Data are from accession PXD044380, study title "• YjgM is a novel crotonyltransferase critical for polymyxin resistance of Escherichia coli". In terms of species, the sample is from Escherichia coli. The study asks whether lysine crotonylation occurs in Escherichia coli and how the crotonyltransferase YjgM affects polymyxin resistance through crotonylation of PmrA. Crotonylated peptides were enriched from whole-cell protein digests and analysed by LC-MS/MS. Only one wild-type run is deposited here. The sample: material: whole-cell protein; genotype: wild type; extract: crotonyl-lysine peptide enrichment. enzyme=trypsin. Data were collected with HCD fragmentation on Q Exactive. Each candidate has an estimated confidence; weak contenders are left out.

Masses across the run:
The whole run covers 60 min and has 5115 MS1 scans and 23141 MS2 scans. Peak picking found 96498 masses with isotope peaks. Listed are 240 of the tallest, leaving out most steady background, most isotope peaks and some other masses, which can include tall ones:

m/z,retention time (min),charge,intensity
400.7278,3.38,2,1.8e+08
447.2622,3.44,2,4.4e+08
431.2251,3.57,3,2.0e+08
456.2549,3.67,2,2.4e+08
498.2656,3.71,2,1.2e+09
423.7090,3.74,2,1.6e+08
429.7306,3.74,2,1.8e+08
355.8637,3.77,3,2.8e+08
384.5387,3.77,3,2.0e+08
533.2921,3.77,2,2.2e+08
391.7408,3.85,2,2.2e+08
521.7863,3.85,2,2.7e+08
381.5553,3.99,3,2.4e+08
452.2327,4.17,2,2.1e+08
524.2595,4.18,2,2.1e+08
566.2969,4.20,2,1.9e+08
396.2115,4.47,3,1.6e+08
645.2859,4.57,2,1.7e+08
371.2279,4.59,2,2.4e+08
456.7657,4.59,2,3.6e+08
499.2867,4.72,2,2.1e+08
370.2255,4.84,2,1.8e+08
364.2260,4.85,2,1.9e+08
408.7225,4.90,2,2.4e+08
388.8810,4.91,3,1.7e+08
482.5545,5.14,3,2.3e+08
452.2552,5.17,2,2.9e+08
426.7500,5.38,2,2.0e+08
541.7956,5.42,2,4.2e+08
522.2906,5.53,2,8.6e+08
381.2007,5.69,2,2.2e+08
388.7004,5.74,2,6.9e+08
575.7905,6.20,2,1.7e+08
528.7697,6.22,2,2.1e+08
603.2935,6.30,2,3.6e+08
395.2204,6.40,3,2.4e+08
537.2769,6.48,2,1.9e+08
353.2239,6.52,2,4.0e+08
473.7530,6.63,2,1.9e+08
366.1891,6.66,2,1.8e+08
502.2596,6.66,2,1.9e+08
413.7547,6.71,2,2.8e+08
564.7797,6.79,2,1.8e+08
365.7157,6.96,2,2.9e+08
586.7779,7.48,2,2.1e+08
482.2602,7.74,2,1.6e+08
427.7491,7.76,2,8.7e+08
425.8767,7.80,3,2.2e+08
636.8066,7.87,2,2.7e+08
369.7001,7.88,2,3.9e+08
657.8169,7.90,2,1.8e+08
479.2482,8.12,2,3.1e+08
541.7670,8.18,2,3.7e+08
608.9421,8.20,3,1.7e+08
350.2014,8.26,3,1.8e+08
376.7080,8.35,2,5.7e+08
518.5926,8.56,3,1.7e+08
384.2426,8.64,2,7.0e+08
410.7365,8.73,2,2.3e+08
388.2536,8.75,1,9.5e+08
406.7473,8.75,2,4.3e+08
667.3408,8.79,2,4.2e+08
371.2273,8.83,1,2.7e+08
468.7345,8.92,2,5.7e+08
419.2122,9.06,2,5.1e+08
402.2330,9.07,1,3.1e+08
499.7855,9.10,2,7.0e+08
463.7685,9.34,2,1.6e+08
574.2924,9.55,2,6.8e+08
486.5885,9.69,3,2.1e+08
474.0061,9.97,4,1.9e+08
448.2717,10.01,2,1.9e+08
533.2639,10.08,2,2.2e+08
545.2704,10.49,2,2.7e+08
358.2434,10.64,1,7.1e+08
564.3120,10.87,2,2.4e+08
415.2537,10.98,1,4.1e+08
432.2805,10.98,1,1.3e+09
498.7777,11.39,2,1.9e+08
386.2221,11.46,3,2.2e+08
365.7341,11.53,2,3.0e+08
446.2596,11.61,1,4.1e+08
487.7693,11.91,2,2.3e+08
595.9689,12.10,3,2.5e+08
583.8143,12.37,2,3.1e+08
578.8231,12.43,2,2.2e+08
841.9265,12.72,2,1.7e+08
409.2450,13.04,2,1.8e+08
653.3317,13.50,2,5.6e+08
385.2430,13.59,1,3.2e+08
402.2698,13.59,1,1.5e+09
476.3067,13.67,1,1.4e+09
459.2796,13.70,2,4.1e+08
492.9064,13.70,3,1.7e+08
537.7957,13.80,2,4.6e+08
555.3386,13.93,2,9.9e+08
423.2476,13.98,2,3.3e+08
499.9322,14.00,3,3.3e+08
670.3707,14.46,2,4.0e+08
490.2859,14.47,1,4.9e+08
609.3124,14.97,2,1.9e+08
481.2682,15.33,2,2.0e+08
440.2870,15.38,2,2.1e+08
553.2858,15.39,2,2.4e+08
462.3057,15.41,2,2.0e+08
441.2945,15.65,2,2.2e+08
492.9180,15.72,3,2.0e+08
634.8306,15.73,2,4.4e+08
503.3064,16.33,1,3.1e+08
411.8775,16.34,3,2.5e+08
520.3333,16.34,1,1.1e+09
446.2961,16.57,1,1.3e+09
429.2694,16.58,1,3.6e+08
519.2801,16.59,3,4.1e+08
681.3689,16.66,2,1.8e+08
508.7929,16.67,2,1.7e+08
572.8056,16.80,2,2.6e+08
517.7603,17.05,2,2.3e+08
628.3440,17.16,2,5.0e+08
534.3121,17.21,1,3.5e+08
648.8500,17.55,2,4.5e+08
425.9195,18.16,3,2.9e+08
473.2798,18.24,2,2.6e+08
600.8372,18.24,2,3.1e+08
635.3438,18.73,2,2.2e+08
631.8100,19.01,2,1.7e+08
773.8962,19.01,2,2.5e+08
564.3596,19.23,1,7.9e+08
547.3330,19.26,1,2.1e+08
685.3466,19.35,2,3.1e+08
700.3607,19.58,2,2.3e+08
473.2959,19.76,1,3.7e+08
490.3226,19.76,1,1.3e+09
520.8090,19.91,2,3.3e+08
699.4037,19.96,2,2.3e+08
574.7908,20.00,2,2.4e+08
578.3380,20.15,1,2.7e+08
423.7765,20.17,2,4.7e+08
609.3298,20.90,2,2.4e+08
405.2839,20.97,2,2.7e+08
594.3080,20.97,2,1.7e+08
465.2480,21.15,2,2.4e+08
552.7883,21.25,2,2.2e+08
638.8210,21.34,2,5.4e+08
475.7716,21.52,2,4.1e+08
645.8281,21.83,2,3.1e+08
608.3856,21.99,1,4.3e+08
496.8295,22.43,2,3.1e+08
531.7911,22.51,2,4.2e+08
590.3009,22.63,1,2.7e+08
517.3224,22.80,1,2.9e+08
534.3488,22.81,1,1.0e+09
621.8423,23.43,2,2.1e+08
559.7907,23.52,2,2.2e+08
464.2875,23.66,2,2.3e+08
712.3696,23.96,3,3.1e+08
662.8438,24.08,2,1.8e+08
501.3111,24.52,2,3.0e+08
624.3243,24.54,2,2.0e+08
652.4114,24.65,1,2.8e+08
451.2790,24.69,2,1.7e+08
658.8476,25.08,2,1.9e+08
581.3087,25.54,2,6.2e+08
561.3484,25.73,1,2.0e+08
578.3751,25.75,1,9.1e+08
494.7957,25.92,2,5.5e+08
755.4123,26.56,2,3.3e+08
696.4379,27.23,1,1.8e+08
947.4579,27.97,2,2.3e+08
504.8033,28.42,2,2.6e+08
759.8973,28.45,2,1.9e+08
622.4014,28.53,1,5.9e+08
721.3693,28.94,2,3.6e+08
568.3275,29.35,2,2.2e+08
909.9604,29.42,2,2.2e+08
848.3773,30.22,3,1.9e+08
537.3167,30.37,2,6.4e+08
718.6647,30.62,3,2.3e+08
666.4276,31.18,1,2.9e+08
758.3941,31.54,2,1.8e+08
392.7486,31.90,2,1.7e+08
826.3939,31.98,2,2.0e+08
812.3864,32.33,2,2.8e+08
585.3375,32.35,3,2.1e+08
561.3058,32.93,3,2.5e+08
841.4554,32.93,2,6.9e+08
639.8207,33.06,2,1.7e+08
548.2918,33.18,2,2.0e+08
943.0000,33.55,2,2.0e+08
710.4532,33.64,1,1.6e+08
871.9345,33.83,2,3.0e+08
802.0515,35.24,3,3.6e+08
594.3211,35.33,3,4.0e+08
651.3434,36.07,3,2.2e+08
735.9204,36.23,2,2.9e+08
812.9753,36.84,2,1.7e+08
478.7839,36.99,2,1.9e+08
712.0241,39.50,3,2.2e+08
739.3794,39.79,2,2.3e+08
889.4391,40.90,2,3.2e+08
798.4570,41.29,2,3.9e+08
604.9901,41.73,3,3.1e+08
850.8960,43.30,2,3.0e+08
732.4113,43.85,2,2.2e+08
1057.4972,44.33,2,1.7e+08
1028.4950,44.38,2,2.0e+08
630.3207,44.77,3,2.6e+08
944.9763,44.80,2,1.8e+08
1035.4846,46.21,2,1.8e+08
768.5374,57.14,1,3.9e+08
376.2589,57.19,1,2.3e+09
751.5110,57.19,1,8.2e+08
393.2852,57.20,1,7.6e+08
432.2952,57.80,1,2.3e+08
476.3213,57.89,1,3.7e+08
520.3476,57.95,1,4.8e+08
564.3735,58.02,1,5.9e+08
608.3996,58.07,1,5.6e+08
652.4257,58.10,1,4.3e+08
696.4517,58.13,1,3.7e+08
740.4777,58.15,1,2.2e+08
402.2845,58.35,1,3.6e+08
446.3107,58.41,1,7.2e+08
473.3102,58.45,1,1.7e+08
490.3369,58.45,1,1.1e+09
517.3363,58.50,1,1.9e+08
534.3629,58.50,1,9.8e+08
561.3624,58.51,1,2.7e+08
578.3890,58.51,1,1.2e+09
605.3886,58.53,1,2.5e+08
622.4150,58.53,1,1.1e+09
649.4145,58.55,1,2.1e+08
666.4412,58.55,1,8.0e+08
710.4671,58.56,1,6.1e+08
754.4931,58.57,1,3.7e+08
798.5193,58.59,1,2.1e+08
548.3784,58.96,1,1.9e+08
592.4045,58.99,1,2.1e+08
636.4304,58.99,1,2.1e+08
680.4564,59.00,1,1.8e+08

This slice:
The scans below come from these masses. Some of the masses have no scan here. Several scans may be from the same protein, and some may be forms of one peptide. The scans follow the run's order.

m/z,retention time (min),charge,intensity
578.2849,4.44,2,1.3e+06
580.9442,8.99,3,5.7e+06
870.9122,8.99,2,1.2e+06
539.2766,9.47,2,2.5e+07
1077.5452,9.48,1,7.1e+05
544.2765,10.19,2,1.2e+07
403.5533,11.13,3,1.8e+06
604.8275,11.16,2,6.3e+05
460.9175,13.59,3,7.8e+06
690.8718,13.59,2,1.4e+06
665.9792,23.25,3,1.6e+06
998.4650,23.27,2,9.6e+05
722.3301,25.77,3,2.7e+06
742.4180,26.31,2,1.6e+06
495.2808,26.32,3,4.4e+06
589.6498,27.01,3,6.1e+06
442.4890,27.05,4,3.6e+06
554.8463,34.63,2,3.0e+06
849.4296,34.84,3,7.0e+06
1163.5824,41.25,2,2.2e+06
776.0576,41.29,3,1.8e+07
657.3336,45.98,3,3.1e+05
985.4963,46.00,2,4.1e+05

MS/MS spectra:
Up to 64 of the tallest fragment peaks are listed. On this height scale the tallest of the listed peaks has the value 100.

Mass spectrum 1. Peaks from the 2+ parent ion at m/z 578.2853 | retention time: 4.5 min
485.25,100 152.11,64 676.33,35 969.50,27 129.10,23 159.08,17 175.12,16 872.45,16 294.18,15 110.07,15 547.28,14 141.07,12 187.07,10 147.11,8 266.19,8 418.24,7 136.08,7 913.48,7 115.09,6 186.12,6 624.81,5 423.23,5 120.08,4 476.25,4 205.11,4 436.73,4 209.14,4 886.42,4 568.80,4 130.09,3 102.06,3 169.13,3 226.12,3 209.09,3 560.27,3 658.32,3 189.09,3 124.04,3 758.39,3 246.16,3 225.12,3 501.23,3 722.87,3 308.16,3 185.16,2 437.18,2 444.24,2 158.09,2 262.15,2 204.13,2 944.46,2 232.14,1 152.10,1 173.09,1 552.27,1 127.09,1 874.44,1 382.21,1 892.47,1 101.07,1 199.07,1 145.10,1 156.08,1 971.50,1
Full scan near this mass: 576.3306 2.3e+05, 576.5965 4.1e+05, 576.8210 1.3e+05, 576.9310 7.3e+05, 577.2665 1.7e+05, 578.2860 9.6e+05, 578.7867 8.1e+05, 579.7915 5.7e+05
Assigned peaks: 175.12 y1 | 246.16 y2 | 418.24 y4 | 547.28 y5 | 676.33 y6 | 872.45 y7 | 436.73 y7(2+) | 969.50 y8 | 485.25 y8(2+) | 187.07 b2 | 158.09 y1-NH3 | 658.32 y6-H2O | 476.25 y8-H2O(2+) | 159.08 a2 | 145.10 internal AT-CO | 173.09 internal AT | 266.19 internal PK[Crotonyl]-CO | 294.18 internal PK[Crotonyl] | 423.23 internal EPK[Crotonyl] | 552.27 internal EPK[Crotonyl]E | 102.06 imm E
Best hit: GEPK[Crotonyl]EEATAR (almost certain)
From: L-cystine transport system ATP-binding protein TcyN (tcyN, P37774)

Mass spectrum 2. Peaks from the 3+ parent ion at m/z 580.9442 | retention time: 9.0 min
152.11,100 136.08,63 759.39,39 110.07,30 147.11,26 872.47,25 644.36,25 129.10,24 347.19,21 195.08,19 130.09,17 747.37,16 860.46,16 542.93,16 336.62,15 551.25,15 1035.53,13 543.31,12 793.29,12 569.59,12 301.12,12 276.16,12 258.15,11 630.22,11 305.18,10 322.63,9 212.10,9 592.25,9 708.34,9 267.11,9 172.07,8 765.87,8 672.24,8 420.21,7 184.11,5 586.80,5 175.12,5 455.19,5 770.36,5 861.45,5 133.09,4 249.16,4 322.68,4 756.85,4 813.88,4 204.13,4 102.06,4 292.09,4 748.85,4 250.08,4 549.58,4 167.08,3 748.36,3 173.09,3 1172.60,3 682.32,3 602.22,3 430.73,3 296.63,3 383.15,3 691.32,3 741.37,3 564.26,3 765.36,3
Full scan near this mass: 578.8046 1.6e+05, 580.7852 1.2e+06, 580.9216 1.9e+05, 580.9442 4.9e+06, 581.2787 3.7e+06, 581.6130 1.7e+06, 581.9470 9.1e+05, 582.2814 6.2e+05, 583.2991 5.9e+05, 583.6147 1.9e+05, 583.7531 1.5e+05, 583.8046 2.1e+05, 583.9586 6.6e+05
Assigned peaks: 147.11 y1 | 276.16 y2 | 347.19 y3 | 543.31 y4 | 644.36 y5 | 322.68 y5(2+) | 759.39 y6 | 872.47 y7 | 1035.53 y8 | 1172.60 y9 | 586.80 y9(2+) | 708.34 y11(2+) | 765.36 y12(2+) | 813.88 y13(2+) | 542.93 y13(3+) | 212.10 b2 | 129.10 y1-H2O | 130.09 y1-NH3 | 258.15 y2-H2O | 741.37 y6-H2O | 756.85 y12-NH3(2+) | 195.08 b2-NH3 | 184.11 a2 | 267.11 internal EH | 455.19 internal PNNE | 102.06 imm E | 110.07 imm H | 136.08 imm Y
Best hit: NPNNEHYLDTK[Crotonyl]AEK (almost certain)
From: GTP cyclohydrolase-2 (ribA, P0A7I8)

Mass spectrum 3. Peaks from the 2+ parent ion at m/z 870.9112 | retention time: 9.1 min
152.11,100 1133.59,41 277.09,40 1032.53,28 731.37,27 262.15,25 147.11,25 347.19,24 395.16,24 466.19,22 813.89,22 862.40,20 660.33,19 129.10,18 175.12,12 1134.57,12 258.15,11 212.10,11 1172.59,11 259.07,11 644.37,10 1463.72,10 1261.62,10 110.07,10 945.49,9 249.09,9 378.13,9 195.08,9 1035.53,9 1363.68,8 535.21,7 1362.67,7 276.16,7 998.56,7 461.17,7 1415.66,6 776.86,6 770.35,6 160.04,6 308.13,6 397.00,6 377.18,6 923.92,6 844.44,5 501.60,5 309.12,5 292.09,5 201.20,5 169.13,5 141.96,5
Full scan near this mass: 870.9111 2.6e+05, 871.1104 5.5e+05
The same neutral mass as scan 2, at another charge and at about the same time. The peaks in common include that scan's b2, y1, y2, y3, y5, y8, y9 and y13(2+).
Assigned peaks: 147.11 y1 | 276.16 y2 | 347.19 y3 | 644.37 y5 | 1035.53 y8 | 1172.59 y9 | 1415.66 y11 | 813.89 y13(2+) | 212.10 b2 | 129.10 y1-H2O | 258.15 y2-H2O | 195.08 b2-NH3 | 308.13 b3-H2O | 309.12 b3-NH3 | 862.40 p-NH3(2+) | 110.07 imm H
Best hit: NPNNEHYLDTK[Crotonyl]AEK (almost certain)
From: GTP cyclohydrolase-2 (ribA, P0A7I8)

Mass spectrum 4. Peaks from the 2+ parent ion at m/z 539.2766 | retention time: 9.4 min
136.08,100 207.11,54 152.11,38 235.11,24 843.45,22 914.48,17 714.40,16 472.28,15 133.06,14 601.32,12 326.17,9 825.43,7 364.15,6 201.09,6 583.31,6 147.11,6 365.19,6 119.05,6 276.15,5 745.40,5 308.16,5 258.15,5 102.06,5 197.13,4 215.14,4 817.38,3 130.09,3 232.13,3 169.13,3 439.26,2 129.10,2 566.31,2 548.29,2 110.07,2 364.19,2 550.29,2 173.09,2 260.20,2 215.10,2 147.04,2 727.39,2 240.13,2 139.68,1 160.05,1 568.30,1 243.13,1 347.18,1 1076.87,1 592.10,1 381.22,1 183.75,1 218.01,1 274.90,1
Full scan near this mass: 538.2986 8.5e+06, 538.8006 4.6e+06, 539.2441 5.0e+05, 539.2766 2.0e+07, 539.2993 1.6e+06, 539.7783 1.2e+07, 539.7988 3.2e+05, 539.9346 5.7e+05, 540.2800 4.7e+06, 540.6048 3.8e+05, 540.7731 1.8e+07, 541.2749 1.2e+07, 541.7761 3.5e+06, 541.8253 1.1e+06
Assigned peaks: 147.11 y1 | 276.15 y2 | 472.28 y3 | 601.32 y4 | 714.40 y5 | 843.45 y6 | 914.48 y7 | 235.11 b2 | 364.15 b3 | 129.10 y1-H2O | 130.09 y1-NH3 | 258.15 y2-H2O | 583.31 y4-H2O | 825.43 y6-H2O | 207.11 a2 | 173.09 internal AE-CO | 201.09 internal AE | 215.14 internal EL-CO | 243.13 internal EL | 308.16 internal EK[Crotonyl]-H2O | 326.17 internal EK[Crotonyl] | 439.26 internal LEK[Crotonyl] | 568.30 internal ELEK[Crotonyl] | 102.06 imm E | 136.08 imm Y
Best hit: YAELEK[Crotonyl]EK (almost certain)
From: Uncharacterized protein YibL (yibL, P0ADL0)

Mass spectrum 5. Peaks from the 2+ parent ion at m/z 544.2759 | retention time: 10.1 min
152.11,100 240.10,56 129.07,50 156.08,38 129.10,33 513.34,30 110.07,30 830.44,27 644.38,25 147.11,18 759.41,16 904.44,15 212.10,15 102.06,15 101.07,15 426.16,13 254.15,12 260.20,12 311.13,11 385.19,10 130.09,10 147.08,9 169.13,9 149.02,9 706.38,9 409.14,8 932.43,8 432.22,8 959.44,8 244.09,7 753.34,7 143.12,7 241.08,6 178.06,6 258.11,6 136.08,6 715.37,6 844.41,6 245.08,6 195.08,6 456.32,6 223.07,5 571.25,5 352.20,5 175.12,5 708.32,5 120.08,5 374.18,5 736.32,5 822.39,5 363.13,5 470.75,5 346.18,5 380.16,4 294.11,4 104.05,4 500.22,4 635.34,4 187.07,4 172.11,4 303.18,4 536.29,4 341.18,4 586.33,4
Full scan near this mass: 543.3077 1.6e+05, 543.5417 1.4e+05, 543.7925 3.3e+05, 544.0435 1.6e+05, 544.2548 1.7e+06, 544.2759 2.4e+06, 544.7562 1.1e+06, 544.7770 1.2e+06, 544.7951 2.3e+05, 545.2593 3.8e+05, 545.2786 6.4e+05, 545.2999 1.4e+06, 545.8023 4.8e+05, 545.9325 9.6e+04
Assigned peaks: 147.11 y1 | 260.20 y2 | 456.32 y3 | 513.34 y4 | 644.38 y5 | 759.41 y6 | 830.44 y7 | 258.11 b2 | 129.10 y1-H2O | 130.09 y1-NH3 | 470.75 y8-H2O(2+) | 240.10 b2-H2O | 241.08 b2-NH3 | 311.13 b3-H2O | 426.16 b4-H2O | 102.06 a1 | 385.19 internal MGK[Crotonyl] | 500.22 internal DMGK[Crotonyl] | 101.07 imm Q | 104.05 imm M
Best hit: EQADMGK[Crotonyl]LK (almost certain)
From: Uncharacterized protein YibL (yibL, P0ADL0)

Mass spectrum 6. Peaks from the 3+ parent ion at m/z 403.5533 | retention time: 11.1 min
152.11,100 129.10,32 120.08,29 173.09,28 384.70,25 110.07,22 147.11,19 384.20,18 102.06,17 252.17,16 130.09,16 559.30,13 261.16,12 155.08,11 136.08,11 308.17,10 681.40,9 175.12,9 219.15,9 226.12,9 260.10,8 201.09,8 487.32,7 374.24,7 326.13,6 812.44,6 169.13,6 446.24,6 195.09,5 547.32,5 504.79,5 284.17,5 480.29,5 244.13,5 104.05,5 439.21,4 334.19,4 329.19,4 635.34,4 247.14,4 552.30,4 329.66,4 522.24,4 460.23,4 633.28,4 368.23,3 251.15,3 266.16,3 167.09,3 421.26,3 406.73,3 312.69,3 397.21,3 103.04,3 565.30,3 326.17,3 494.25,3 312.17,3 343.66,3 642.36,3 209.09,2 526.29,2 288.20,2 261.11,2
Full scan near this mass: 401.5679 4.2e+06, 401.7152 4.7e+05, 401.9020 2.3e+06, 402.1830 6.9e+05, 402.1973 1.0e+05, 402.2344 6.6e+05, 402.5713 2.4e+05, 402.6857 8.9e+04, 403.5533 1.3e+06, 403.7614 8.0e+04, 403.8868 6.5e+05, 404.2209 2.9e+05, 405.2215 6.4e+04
Assigned peaks: 147.11 y1 | 261.16 y2 | 374.24 y3 | 487.32 y4 | 312.69 y5(2+) | 681.40 y6 | 812.44 y7 | 406.73 y7(2+) | 504.79 y8(2+) | 201.09 b2 | 397.21 b3 | 129.10 y1-H2O | 130.09 y1-NH3 | 244.13 y2-NH3 | 173.09 a2 | 326.13 internal MGH | 421.26 internal GHLL | 102.06 imm E | 104.05 imm M | 110.07 imm H
Best hit: AEK[Crotonyl]MGHLLNK (almost certain)
From: GTP cyclohydrolase-2 (ribA, P0A7I8)

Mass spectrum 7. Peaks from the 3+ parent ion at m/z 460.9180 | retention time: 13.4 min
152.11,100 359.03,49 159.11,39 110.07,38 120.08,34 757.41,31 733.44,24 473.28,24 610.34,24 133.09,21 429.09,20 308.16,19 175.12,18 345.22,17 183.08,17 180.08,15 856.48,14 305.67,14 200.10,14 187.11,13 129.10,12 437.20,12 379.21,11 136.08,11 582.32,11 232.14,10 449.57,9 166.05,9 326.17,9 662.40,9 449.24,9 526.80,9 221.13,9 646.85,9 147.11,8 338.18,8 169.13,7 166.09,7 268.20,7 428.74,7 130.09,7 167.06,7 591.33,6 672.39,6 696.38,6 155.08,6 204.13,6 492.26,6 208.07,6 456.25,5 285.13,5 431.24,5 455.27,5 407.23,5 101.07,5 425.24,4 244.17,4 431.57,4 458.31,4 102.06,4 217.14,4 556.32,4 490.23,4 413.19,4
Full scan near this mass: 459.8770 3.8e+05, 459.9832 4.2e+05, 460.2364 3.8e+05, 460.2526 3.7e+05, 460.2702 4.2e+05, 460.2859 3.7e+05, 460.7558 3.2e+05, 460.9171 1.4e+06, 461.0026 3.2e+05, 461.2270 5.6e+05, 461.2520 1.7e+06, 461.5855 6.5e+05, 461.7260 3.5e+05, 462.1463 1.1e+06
Assigned peaks: 175.12 y1 | 232.14 y2 | 345.22 y3 | 473.28 y4 | 610.34 y5 | 305.67 y5(2+) | 757.41 y6 | 379.21 y6(2+) | 856.48 y7 | 428.74 y7(2+) | 526.80 y8(2+) | 591.33 y9(2+) | 200.10 b2 | 455.27 y4-H2O | 456.25 y4-NH3 | 582.32 y9-H2O(2+) | 646.85 y10-NH3(2+) | 183.08 b2-NH3 | 407.23 internal EK[Crotonyl]V-H2O | 413.19 internal FHQ | 425.24 internal EK[Crotonyl]V | 101.07 imm Q | 102.06 imm E | 110.07 imm H | 120.08 imm F
Best hit: AQEK[Crotonyl]VFHQLGR (almost certain)
From: tRNA-2-methylthio-N(6)-dimethylallyladenosine synthase (miaB, P0AEI3)

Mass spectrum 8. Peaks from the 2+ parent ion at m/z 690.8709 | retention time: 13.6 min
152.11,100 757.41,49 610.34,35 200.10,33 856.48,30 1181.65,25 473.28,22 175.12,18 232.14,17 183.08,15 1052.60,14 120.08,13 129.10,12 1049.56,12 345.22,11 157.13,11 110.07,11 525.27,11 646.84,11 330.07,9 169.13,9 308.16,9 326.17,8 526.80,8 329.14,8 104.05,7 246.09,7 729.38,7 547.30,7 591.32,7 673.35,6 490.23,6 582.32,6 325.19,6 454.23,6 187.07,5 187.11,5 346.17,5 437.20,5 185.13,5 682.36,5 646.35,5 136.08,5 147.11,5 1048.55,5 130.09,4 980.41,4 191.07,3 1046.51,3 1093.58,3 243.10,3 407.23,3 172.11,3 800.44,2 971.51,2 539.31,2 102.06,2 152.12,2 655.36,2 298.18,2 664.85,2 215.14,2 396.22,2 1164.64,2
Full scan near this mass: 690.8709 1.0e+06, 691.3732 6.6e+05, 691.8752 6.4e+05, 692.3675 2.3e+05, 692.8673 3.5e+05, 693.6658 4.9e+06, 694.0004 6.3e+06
Same neutral mass as scan 7, at another charge and at about the same time. The peaks in common include scan 7's y2, y3, y4, y5, y6, y7, y8(2+) and y9(2+).
Assigned peaks: 175.12 y1 | 232.14 y2 | 345.22 y3 | 473.28 y4 | 610.34 y5 | 757.41 y6 | 856.48 y7 | 1052.60 y8 | 526.80 y8(2+) | 1181.65 y9 | 591.32 y9(2+) | 655.36 y10(2+) | 200.10 b2 | 329.14 b3 | 525.27 b4 | 582.32 y9-H2O(2+) | 646.35 y10-H2O(2+) | 646.84 y10-NH3(2+) | 183.08 b2-NH3 | 172.11 a2 | 682.36 p-NH3(2+) | 298.18 internal EK[Crotonyl]-CO | 308.16 internal EK[Crotonyl]-H2O | 326.17 internal EK[Crotonyl] | 454.23 internal QEK[Crotonyl] | 102.06 imm E | 110.07 imm H | 120.08 imm F
Best hit: AQEK[Crotonyl]VFHQLGR (almost certain)
From: tRNA-2-methylthio-N(6)-dimethylallyladenosine synthase (miaB, P0AEI3)

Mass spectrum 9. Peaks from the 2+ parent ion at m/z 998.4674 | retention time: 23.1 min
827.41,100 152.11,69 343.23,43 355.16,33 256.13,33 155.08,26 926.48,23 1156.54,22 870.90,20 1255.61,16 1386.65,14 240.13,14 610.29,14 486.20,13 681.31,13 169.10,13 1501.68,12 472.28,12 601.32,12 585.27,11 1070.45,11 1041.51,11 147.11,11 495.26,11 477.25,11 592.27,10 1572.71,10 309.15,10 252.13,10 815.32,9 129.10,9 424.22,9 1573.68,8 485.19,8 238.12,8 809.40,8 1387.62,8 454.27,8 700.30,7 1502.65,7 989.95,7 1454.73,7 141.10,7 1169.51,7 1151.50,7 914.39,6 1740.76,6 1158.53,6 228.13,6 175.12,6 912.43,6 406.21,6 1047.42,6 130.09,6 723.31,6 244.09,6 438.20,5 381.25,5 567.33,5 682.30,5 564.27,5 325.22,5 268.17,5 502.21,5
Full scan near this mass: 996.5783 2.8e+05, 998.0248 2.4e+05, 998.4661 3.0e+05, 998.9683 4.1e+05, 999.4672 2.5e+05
Assigned peaks: 147.11 y1 | 343.23 y2 | 472.28 y3 | 601.32 y4 | 827.41 y6 | 926.48 y7 | 1041.51 y8 | 1156.54 y9 | 1255.61 y10 | 1386.65 y11 | 1501.68 y12 | 1572.71 y13 | 870.90 y15(2+) | 155.08 b2 | 256.13 b3 | 424.22 b5 | 495.26 b6 | 610.29 b7 | 1070.45 b11 | 1169.51 b12 | 129.10 y1-H2O | 130.09 y1-NH3 | 325.22 y2-H2O | 454.27 y3-H2O | 809.40 y6-H2O | 912.43 y16-H2O(2+) | 238.12 b3-H2O | 406.21 b5-H2O | 477.25 b6-H2O | 592.27 b7-H2O | 723.31 b8-H2O | 1151.50 b12-H2O | 228.13 a3 | 989.95 p-NH3(2+) | 141.10 internal PA-CO | 169.10 internal PA | 240.13 internal PAA | 355.16 internal PAAD | 485.19 internal PEEE | 486.20 internal PAADM | 585.27 internal PAADMV | 681.31 internal PEEEK[Crotonyl]
Best hit: PGTPAADMVDDVPEEEK[Crotonyl]K (highly likely)
From: tRNA-2-methylthio-N(6)-dimethylallyladenosine synthase (miaB, P0AEI3)

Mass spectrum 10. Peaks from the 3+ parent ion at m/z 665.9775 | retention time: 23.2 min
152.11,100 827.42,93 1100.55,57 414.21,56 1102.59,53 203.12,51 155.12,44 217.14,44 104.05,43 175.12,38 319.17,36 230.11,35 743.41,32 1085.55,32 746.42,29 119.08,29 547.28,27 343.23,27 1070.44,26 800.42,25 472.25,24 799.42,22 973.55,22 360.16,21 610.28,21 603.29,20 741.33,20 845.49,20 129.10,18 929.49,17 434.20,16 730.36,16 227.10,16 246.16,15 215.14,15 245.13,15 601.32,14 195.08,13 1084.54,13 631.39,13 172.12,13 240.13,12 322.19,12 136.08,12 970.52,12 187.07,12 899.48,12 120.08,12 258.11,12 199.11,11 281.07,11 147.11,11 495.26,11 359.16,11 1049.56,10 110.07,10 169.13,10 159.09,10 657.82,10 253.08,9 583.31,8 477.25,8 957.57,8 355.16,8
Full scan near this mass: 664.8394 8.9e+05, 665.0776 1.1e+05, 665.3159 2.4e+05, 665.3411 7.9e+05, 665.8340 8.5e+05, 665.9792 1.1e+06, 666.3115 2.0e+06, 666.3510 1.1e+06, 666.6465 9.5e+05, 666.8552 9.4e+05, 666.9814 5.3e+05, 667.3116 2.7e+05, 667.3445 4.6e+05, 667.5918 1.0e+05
Same neutral mass as scan 9, in a different charge state and at about the same time. Shared peaks include that scan's b6, b7, b11, y1, y2, y4 and y6.
Assigned peaks: 147.11 y1 | 343.23 y2 | 601.32 y4 | 730.36 y5 | 827.42 y6 | 414.21 y6(2+) | 495.26 b6 | 610.28 b7 | 741.33 b8 | 1070.44 b11 | 129.10 y1-H2O | 583.31 y4-H2O | 477.25 b6-H2O | 240.13 internal PAA | 258.11 internal AAD | 355.16 internal PAAD | 104.05 imm M
Best hit: PGTPAADMVDDVPEEEK[Crotonyl]K (highly likely)
From: tRNA-2-methylthio-N(6)-dimethylallyladenosine synthase (miaB, P0AEI3)

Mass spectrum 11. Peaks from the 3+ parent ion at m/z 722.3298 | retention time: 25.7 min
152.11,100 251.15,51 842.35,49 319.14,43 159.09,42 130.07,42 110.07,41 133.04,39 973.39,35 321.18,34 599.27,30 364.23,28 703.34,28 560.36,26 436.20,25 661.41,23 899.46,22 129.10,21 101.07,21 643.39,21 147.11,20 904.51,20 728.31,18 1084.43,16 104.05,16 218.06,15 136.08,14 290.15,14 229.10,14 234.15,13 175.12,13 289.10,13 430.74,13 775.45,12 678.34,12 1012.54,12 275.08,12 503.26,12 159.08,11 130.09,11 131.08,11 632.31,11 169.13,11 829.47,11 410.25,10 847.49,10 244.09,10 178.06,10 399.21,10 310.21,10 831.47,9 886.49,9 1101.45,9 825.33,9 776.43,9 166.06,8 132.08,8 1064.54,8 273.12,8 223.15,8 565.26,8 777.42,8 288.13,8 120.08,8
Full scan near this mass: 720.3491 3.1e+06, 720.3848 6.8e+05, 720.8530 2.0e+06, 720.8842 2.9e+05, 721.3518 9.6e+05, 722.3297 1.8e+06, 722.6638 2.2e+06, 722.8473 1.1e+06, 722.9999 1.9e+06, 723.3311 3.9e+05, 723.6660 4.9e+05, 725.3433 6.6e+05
Assigned peaks: 147.11 y1 | 234.15 y2 | 321.18 y3 | 436.20 y4 | 599.27 y5 | 728.31 y6 | 842.35 y7 | 973.39 y8 | 1101.45 y9 | 251.15 b2 | 364.23 b3 | 560.36 b4 | 661.41 b5 | 847.49 b6 | 904.51 b7 | 1064.54 b8 | 129.10 y1-H2O | 130.09 y1-NH3 | 825.33 y7-NH3 | 1084.43 y9-NH3 | 643.39 b5-H2O | 829.47 b6-H2O | 886.49 b7-H2O | 223.15 a2 | 218.06 internal GC[Carbamidomethyl] | 244.09 internal NE | 288.13 internal TW | 289.10 internal C[Carbamidomethyl]Q | 310.21 internal IK[Crotonyl] | 101.07 imm Q | 104.05 imm M | 110.07 imm H | 133.04 imm C(cam) | 136.08 imm Y | 159.09 imm W
Best hit: LHIK[Crotonyl]TWGC[Carbamidomethyl]QMNEYDSSK (almost certain)
From: tRNA-2-methylthio-N(6)-dimethylallyladenosine synthase (miaB, P0AEI3)

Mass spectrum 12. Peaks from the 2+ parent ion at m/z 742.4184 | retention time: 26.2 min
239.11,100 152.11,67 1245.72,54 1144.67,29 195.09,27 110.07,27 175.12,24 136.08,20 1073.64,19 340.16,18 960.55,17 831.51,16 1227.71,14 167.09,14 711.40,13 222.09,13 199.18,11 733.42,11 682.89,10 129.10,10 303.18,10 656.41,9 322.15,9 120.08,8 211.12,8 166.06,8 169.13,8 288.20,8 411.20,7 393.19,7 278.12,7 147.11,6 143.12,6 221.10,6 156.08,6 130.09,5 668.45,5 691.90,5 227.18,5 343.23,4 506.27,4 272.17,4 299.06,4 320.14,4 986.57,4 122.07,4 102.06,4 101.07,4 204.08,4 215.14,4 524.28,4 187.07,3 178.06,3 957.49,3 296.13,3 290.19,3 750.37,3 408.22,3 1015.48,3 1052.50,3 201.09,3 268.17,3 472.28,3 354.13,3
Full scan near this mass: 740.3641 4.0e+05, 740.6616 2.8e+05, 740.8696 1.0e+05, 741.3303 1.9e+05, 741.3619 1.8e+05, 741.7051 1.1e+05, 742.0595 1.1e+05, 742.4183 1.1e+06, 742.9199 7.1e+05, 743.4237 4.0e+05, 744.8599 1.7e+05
Assigned peaks: 175.12 y1 | 288.20 y2 | 668.45 y5 | 831.51 y6 | 960.55 y7 | 1073.64 y8 | 1144.67 y9 | 1245.72 y10 | 691.90 y11(2+) | 239.11 b2 | 340.16 b3 | 411.20 b4 | 524.28 b5 | 1227.71 y10-H2O | 682.89 y11-H2O(2+) | 221.10 b2-H2O | 322.15 b3-H2O | 393.19 b4-H2O | 506.27 b5-H2O | 211.12 a2 | 733.42 p-H2O(2+) | 199.18 internal II-CO | 227.18 internal II | 268.17 internal K[Crotonyl]A | 102.06 imm E | 110.07 imm H | 136.08 imm Y
Best hit: THTALEYK[Crotonyl]AIIR (almost certain)
From: tRNA-2-methylthio-N(6)-dimethylallyladenosine synthase (miaB, P0AEI3)

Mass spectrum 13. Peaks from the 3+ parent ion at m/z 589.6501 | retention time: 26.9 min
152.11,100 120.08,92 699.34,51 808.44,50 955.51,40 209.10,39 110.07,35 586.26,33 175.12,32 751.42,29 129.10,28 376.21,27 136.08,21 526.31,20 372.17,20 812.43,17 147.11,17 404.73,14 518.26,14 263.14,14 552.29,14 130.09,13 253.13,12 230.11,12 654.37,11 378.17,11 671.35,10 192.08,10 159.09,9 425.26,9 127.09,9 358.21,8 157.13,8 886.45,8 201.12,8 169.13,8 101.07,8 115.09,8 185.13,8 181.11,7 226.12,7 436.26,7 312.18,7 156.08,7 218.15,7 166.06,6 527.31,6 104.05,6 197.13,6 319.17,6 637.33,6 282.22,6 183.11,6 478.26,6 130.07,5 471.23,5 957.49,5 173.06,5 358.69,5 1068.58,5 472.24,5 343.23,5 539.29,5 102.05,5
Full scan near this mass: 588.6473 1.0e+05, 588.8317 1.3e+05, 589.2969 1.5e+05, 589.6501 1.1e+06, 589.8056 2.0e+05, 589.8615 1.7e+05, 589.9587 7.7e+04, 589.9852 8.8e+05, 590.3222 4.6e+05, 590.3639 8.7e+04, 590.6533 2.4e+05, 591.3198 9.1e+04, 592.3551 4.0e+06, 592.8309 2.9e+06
Assigned peaks: 175.12 y1 | 425.26 y3 | 526.31 y4 | 654.37 y5 | 751.42 y6 | 376.21 y6(2+) | 808.44 y7 | 404.73 y7(2+) | 955.51 y8 | 478.26 y8(2+) | 209.10 b2 | 372.17 b3 | 471.23 b4 | 586.26 b5 | 699.34 b6 | 812.43 b7 | 181.11 a2 | 671.35 a6 | 226.12 internal PQ | 230.11 internal QT | 263.14 internal YV | 378.17 internal YVD | 101.07 imm Q | 110.07 imm H | 120.08 imm F | 136.08 imm Y
Best hit: AHYVDIIFGPQTLHR (almost certain)
From: tRNA-2-methylthio-N(6)-dimethylallyladenosine synthase (miaB, P0AEI3)

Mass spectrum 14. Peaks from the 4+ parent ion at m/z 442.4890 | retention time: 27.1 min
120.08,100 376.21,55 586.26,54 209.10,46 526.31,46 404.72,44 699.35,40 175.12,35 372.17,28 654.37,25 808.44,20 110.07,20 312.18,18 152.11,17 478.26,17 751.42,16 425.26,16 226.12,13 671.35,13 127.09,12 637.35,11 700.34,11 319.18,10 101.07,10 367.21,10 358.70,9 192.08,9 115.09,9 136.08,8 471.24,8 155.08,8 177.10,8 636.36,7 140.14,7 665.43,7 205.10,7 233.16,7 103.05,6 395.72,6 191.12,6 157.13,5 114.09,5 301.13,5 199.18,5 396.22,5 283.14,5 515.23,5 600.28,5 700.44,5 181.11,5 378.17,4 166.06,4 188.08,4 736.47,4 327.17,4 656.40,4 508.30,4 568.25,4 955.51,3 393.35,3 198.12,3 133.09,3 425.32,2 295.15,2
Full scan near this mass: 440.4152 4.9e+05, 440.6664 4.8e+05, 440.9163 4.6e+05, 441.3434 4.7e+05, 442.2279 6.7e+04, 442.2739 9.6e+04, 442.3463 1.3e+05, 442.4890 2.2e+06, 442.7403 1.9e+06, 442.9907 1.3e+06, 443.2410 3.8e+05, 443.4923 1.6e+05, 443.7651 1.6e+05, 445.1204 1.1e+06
The same neutral mass as scan 13, in a different charge state and at about the same time. Recurring here: that scan's y4, y5, y6, y6(2+), y7, y7(2+), y8 and y8(2+).
Assigned peaks: 175.12 y1 | 312.18 y2 | 425.26 y3 | 526.31 y4 | 654.37 y5 | 751.42 y6 | 376.21 y6(2+) | 808.44 y7 | 404.72 y7(2+) | 955.51 y8 | 478.26 y8(2+) | 319.18 y8(3+) | 209.10 b2 | 372.17 b3 | 471.24 b4 | 586.26 b5 | 699.35 b6 | 295.15 y2-NH3 | 508.30 y4-H2O | 636.36 y5-H2O | 637.35 y5-NH3 | 367.21 y6-H2O(2+) | 395.72 y7-H2O(2+) | 396.22 y7-NH3(2+) | 568.25 b5-H2O | 181.11 a2 | 671.35 a6 | 127.09 internal GP-CO | 155.08 internal GP | 177.10 internal FG-CO | 198.12 internal PQ-CO | 205.10 internal FG | 226.12 internal PQ | 283.14 internal GPQ | 301.13 internal HY | 378.17 internal YVD | 515.23 internal HYVD | 101.07 imm Q | 110.07 imm H | 120.08 imm F | 136.08 imm Y
Best hit: AHYVDIIFGPQTLHR (almost certain)
From: tRNA-2-methylthio-N(6)-dimethylallyladenosine synthase (miaB, P0AEI3)

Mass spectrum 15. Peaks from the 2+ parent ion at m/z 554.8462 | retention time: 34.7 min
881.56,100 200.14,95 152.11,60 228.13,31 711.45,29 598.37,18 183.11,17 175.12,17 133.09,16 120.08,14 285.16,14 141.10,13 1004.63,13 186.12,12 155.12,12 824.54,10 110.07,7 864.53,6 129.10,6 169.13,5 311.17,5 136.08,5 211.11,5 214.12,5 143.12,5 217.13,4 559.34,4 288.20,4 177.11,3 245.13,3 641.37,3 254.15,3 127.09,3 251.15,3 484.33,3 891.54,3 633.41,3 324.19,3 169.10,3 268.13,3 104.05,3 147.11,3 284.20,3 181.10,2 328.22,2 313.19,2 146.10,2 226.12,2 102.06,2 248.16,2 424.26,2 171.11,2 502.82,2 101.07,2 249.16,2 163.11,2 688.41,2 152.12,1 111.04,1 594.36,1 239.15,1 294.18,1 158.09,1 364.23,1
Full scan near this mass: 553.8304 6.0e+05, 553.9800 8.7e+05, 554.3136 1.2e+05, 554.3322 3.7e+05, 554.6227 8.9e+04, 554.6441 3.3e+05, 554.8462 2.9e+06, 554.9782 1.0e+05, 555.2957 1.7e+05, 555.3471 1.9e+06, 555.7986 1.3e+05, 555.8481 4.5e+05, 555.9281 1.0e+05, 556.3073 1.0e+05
Assigned peaks: 175.12 y1 | 288.20 y2 | 484.33 y3 | 598.37 y4 | 711.45 y5 | 824.54 y6 | 881.56 y7 | 228.13 b2 | 285.16 b3 | 158.09 y1-NH3 | 864.53 y7-NH3 | 211.11 b2-NH3 | 268.13 b3-NH3 | 200.14 a2 | 143.12 internal IG-CO | 171.11 internal IG | 284.20 internal IGL | 311.17 internal NK[Crotonyl] | 424.26 internal LNK[Crotonyl]
Best hit: NIGLLNK[Crotonyl]IR (almost certain)
From: GTP cyclohydrolase-2 (ribA, P0A7I8)

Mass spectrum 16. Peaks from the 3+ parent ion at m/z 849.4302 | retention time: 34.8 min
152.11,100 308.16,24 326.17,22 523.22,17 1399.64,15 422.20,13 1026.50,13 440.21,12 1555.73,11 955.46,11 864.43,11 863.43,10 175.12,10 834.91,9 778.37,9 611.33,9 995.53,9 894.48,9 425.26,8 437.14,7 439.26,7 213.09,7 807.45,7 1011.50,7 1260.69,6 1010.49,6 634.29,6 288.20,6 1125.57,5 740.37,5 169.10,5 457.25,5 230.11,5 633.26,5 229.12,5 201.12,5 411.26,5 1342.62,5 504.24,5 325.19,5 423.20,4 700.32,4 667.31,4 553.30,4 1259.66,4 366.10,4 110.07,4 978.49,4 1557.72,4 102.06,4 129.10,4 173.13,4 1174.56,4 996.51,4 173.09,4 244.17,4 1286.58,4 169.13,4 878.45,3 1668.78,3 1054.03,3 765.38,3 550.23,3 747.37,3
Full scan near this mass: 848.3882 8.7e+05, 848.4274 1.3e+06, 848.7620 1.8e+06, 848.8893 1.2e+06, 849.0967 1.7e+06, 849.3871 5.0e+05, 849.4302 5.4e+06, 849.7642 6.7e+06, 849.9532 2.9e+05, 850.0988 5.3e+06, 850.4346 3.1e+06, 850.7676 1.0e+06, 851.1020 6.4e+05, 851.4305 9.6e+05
Assigned peaks: 175.12 y1 | 288.20 y2 | 425.26 y3 | 611.33 y5 | 740.37 y6 | 955.46 y8 | 1026.50 y9 | 1125.57 y10 | 1342.62 y12 | 1399.64 y13 | 700.32 y13(2+) | 1555.73 y15 | 778.37 y15(2+) | 834.91 y16(2+) | 1054.03 y20(2+) | 326.17 b2 | 440.21 b3 | 765.38 b6 | 878.45 b7 | 996.51 y19-H2O(2+) | 308.16 b2-H2O | 422.20 b3-H2O | 634.29 b5-H2O | 747.37 b6-H2O | 102.06 a1 | 201.12 internal DL-CO | 213.09 internal PD | 229.12 internal DL | 439.26 internal PDLI | 110.07 imm H
Best hit: EK[Crotonyl]NPDLIIGVGGC[Carbamidomethyl]VASQEGEHIR (almost certain)
From: tRNA-2-methylthio-N(6)-dimethylallyladenosine synthase (miaB, P0AEI3)

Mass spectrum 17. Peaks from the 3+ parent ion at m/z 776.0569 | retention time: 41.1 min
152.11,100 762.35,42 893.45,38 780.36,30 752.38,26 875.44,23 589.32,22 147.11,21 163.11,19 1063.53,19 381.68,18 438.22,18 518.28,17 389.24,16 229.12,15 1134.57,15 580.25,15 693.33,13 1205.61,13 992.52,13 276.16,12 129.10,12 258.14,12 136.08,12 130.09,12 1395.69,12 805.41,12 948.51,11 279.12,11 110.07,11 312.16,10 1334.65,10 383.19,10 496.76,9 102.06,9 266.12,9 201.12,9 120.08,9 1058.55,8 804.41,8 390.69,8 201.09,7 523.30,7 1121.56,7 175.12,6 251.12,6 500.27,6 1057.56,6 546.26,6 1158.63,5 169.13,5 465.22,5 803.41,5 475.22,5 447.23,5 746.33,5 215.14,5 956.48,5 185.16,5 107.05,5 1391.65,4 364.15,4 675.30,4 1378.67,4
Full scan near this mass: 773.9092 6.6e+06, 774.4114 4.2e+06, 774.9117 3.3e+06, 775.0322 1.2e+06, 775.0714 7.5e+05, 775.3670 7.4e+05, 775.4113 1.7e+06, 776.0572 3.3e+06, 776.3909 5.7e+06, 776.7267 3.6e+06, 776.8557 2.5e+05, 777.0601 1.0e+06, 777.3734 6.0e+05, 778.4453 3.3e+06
Assigned peaks: 147.11 y1 | 276.16 y2 | 389.24 y3 | 518.28 y4 | 589.32 y5 | 752.38 y6 | 948.51 y7 | 1063.53 y8 | 1134.57 y9 | 1205.61 y10 | 1334.65 y11 | 266.12 b2 | 465.22 b4 | 580.25 b5 | 693.33 b6 | 780.36 b7 | 390.69 b7(2+) | 893.45 b8 | 447.23 b8(2+) | 992.52 b9 | 496.76 b9(2+) | 1121.56 b10 | 1378.67 b13 | 129.10 y1-H2O | 130.09 y1-NH3 | 258.14 y2-H2O | 500.27 y4-H2O | 762.35 b7-H2O | 381.68 b7-H2O(2+) | 875.44 b8-H2O | 438.22 b8-H2O(2+) | 201.09 internal EA | 201.12 internal LS | 229.12 internal DL | 312.16 internal DK[Crotonyl] | 364.15 internal YAE | 383.19 internal ADK[Crotonyl] | 475.22 internal DK[Crotonyl]Y | 546.26 internal ADK[Crotonyl]Y | 102.06 imm E | 110.07 imm H | 136.08 imm Y
Best hit: HQQADLSLVEAADK[Crotonyl]YAELEK (almost certain)
From: Uncharacterized protein YibL (yibL, P0ADL0)

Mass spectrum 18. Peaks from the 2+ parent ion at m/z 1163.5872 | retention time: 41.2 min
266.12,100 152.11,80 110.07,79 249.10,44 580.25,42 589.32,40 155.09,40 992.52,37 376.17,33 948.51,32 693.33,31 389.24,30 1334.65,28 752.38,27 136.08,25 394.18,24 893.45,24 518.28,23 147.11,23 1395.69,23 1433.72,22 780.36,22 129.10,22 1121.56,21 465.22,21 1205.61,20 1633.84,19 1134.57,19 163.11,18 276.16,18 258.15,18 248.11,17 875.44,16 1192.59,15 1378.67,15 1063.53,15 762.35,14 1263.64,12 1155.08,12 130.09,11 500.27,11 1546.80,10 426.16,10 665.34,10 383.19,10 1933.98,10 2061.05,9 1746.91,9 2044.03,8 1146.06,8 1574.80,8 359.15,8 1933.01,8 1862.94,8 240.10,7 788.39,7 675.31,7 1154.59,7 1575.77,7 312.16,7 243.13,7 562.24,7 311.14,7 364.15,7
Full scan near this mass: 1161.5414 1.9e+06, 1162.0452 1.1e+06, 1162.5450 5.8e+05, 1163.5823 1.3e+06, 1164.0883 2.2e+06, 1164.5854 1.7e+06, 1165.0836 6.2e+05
The same neutral mass as scan 17, in a different charge state and at about the same time. Shared peaks include that scan's y4, y5, y6, y7, y8, y9, y10 and y11.
Assigned peaks: 147.11 y1 | 276.16 y2 | 389.24 y3 | 518.28 y4 | 589.32 y5 | 752.38 y6 | 948.51 y7 | 1063.53 y8 | 1134.57 y9 | 1205.61 y10 | 1334.65 y11 | 1433.72 y12 | 1546.80 y13 | 1633.84 y14 | 1746.91 y15 | 2061.05 y18 | 266.12 b2 | 394.18 b3 | 465.22 b4 | 580.25 b5 | 693.33 b6 | 780.36 b7 | 893.45 b8 | 992.52 b9 | 1121.56 b10 | 1192.59 b11 | 1263.64 b12 | 1378.67 b13 | 1574.80 b14 | 129.10 y1-H2O | 130.09 y1-NH3 | 258.15 y2-H2O | 500.27 y4-H2O | 2044.03 y18-NH3 | 248.11 b2-H2O | 249.10 b2-NH3 | 376.17 b3-H2O | 562.24 b5-H2O | 762.35 b7-H2O | 875.44 b8-H2O | 665.34 a6 | 1154.59 p-H2O(2+) | 1155.08 p-NH3(2+) | 243.13 internal EL | 312.16 internal DK[Crotonyl] | 364.15 internal YAE | 383.19 internal ADK[Crotonyl] | 110.07 imm H | 136.08 imm Y
Best hit: HQQADLSLVEAADK[Crotonyl]YAELEK (almost certain)
From: Uncharacterized protein YibL (yibL, P0ADL0)

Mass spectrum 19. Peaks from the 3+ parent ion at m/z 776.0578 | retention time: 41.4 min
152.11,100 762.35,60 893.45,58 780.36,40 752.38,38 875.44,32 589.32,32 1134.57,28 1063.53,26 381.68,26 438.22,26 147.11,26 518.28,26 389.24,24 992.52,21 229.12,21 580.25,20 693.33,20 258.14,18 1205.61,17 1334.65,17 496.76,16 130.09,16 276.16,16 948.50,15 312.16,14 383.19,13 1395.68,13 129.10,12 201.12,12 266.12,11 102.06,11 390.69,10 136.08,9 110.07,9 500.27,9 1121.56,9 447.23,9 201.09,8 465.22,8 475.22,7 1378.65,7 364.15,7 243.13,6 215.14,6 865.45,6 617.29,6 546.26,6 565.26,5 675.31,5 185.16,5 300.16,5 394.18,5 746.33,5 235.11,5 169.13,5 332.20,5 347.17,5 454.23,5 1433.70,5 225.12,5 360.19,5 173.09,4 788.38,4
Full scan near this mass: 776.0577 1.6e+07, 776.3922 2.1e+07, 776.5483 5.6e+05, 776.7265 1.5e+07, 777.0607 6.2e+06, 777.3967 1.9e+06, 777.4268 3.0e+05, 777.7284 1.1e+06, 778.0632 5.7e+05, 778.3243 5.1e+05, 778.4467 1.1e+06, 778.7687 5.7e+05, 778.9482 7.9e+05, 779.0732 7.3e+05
Same precursor as scan 17 and at about the same time. Recurring here: scan 17's y4, y5, y6, y7, y8, y9, y10 and y11.
Assigned peaks: 147.11 y1 | 276.16 y2 | 389.24 y3 | 518.28 y4 | 589.32 y5 | 752.38 y6 | 948.50 y7 | 1063.53 y8 | 1134.57 y9 | 1205.61 y10 | 1334.65 y11 | 266.12 b2 | 394.18 b3 | 465.22 b4 | 580.25 b5 | 693.33 b6 | 347.17 b6(2+) | 780.36 b7 | 390.69 b7(2+) | 893.45 b8 | 447.23 b8(2+) | 992.52 b9 | 496.76 b9(2+) | 1121.56 b10 | 1378.65 b13 | 129.10 y1-H2O | 130.09 y1-NH3 | 258.14 y2-H2O | 500.27 y4-H2O | 865.45 y15-NH3(2+) | 762.35 b7-H2O | 381.68 b7-H2O(2+) | 875.44 b8-H2O | 438.22 b8-H2O(2+) | 173.09 internal EA-CO | 201.09 internal EA | 201.12 internal LS | 215.14 internal EL-CO | 225.12 internal EL-H2O | 229.12 internal DL | 235.11 internal YA | 243.13 internal EL | 300.16 internal ADL | 312.16 internal DK[Crotonyl] | 332.20 internal K[Crotonyl]Y-CO | 360.19 internal K[Crotonyl]Y | 364.15 internal YAE | 383.19 internal ADK[Crotonyl] | 454.23 internal AADK[Crotonyl] | 475.22 internal DK[Crotonyl]Y | 546.26 internal ADK[Crotonyl]Y | 102.06 imm E | 110.07 imm H | 136.08 imm Y
Best hit: HQQADLSLVEAADK[Crotonyl]YAELEK (almost certain)
From: Uncharacterized protein YibL (yibL, P0ADL0)

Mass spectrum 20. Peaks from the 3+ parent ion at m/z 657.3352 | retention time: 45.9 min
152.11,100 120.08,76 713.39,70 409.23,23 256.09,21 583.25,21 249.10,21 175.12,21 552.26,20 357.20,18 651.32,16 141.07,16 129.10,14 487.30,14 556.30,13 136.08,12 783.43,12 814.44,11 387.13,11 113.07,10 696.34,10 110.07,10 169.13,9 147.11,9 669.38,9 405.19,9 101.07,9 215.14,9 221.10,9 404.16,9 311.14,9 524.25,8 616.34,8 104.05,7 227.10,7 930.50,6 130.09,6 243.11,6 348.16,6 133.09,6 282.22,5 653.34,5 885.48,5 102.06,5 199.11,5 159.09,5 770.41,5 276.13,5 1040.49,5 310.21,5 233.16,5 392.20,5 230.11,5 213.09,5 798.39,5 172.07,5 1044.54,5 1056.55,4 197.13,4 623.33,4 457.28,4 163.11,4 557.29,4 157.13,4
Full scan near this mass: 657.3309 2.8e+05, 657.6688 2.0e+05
Assigned peaks: 175.12 y1 | 409.23 y3 | 556.30 y4 | 669.38 y5 | 783.43 y6 | 930.50 y7 | 1044.54 y8 | 249.10 b2 | 348.16 b3 | 405.19 b4 | 552.26 b5 | 651.32 b6 | 798.39 b7 | 1040.49 b9 | 392.20 y3-NH3 | 221.10 a2 | 623.33 a6 | 101.07 imm Q | 110.07 imm H | 120.08 imm F
Best hit: [Gln->pyro-Glu]-QHVGFVFQNFNLFPHR (almost certain)
From: L-cystine transport system ATP-binding protein TcyN (tcyN, P37774)

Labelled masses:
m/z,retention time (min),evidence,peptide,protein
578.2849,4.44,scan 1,GEPK[Crotonyl]EEATAR,tcyN
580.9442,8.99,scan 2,NPNNEHYLDTK[Crotonyl]AEK,ribA
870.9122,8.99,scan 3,NPNNEHYLDTK[Crotonyl]AEK,ribA
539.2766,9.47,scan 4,YAELEK[Crotonyl]EK,yibL
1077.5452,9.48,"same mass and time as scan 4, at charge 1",YAELEK[Crotonyl]EK,yibL
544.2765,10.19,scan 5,EQADMGK[Crotonyl]LK,yibL
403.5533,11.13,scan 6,AEK[Crotonyl]MGHLLNK,ribA
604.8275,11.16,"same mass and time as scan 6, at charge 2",AEK[Crotonyl]MGHLLNK,ribA
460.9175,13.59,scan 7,AQEK[Crotonyl]VFHQLGR,miaB
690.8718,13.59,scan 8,AQEK[Crotonyl]VFHQLGR,miaB
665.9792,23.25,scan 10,PGTPAADMVDDVPEEEK[Crotonyl]K,miaB
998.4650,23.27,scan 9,PGTPAADMVDDVPEEEK[Crotonyl]K,miaB
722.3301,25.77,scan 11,LHIK[Crotonyl]TWGC[Carbamidomethyl]QMNEYDSSK,miaB
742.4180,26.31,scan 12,THTALEYK[Crotonyl]AIIR,miaB
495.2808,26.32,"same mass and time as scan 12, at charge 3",THTALEYK[Crotonyl]AIIR,miaB
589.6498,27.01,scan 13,AHYVDIIFGPQTLHR,miaB
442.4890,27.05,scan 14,AHYVDIIFGPQTLHR,miaB
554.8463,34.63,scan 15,NIGLLNK[Crotonyl]IR,ribA
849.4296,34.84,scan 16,EK[Crotonyl]NPDLIIGVGGC[Carbamidomethyl]VASQEGEHIR,miaB
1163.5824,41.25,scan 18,HQQADLSLVEAADK[Crotonyl]YAELEK,yibL
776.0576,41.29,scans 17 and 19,HQQADLSLVEAADK[Crotonyl]YAELEK,yibL
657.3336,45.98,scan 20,[Gln->pyro-Glu]-QHVGFVFQNFNLFPHR,tcyN
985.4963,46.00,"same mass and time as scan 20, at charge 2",[Gln->pyro-Glu]-QHVGFVFQNFNLFPHR,tcyN

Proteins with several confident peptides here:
- Scans 1 and 20: 2 peptides of L-cystine transport system ATP-binding protein TcyN (tcyN, P37774). These scans cover residues 85-100 and 115-124 of its 250 residues.
- Scans 2, 3, 6 and 15: 3 peptides of GTP cyclohydrolase-2 (ribA, P0A7I8). These scans cover residues 95-103 and 176-196 of its 196 residues.
- Scans 4, 5, 17, 18 and 19: 3 peptides of Uncharacterized protein YibL (yibL, P0ADL0). These scans cover residues 21-42 and 80-88 of its 120 residues.
- Scans 7, 8, 9, 10, 11, 12, 13, 14 and 16: 6 peptides of tRNA-2-methylthio-N(6)-dimethylallyladenosine synthase (miaB, P0AEI3). These scans cover residues 5-21, 55-65, 71-93, 96-110, 280-291 and 342-359 of its 474 residues.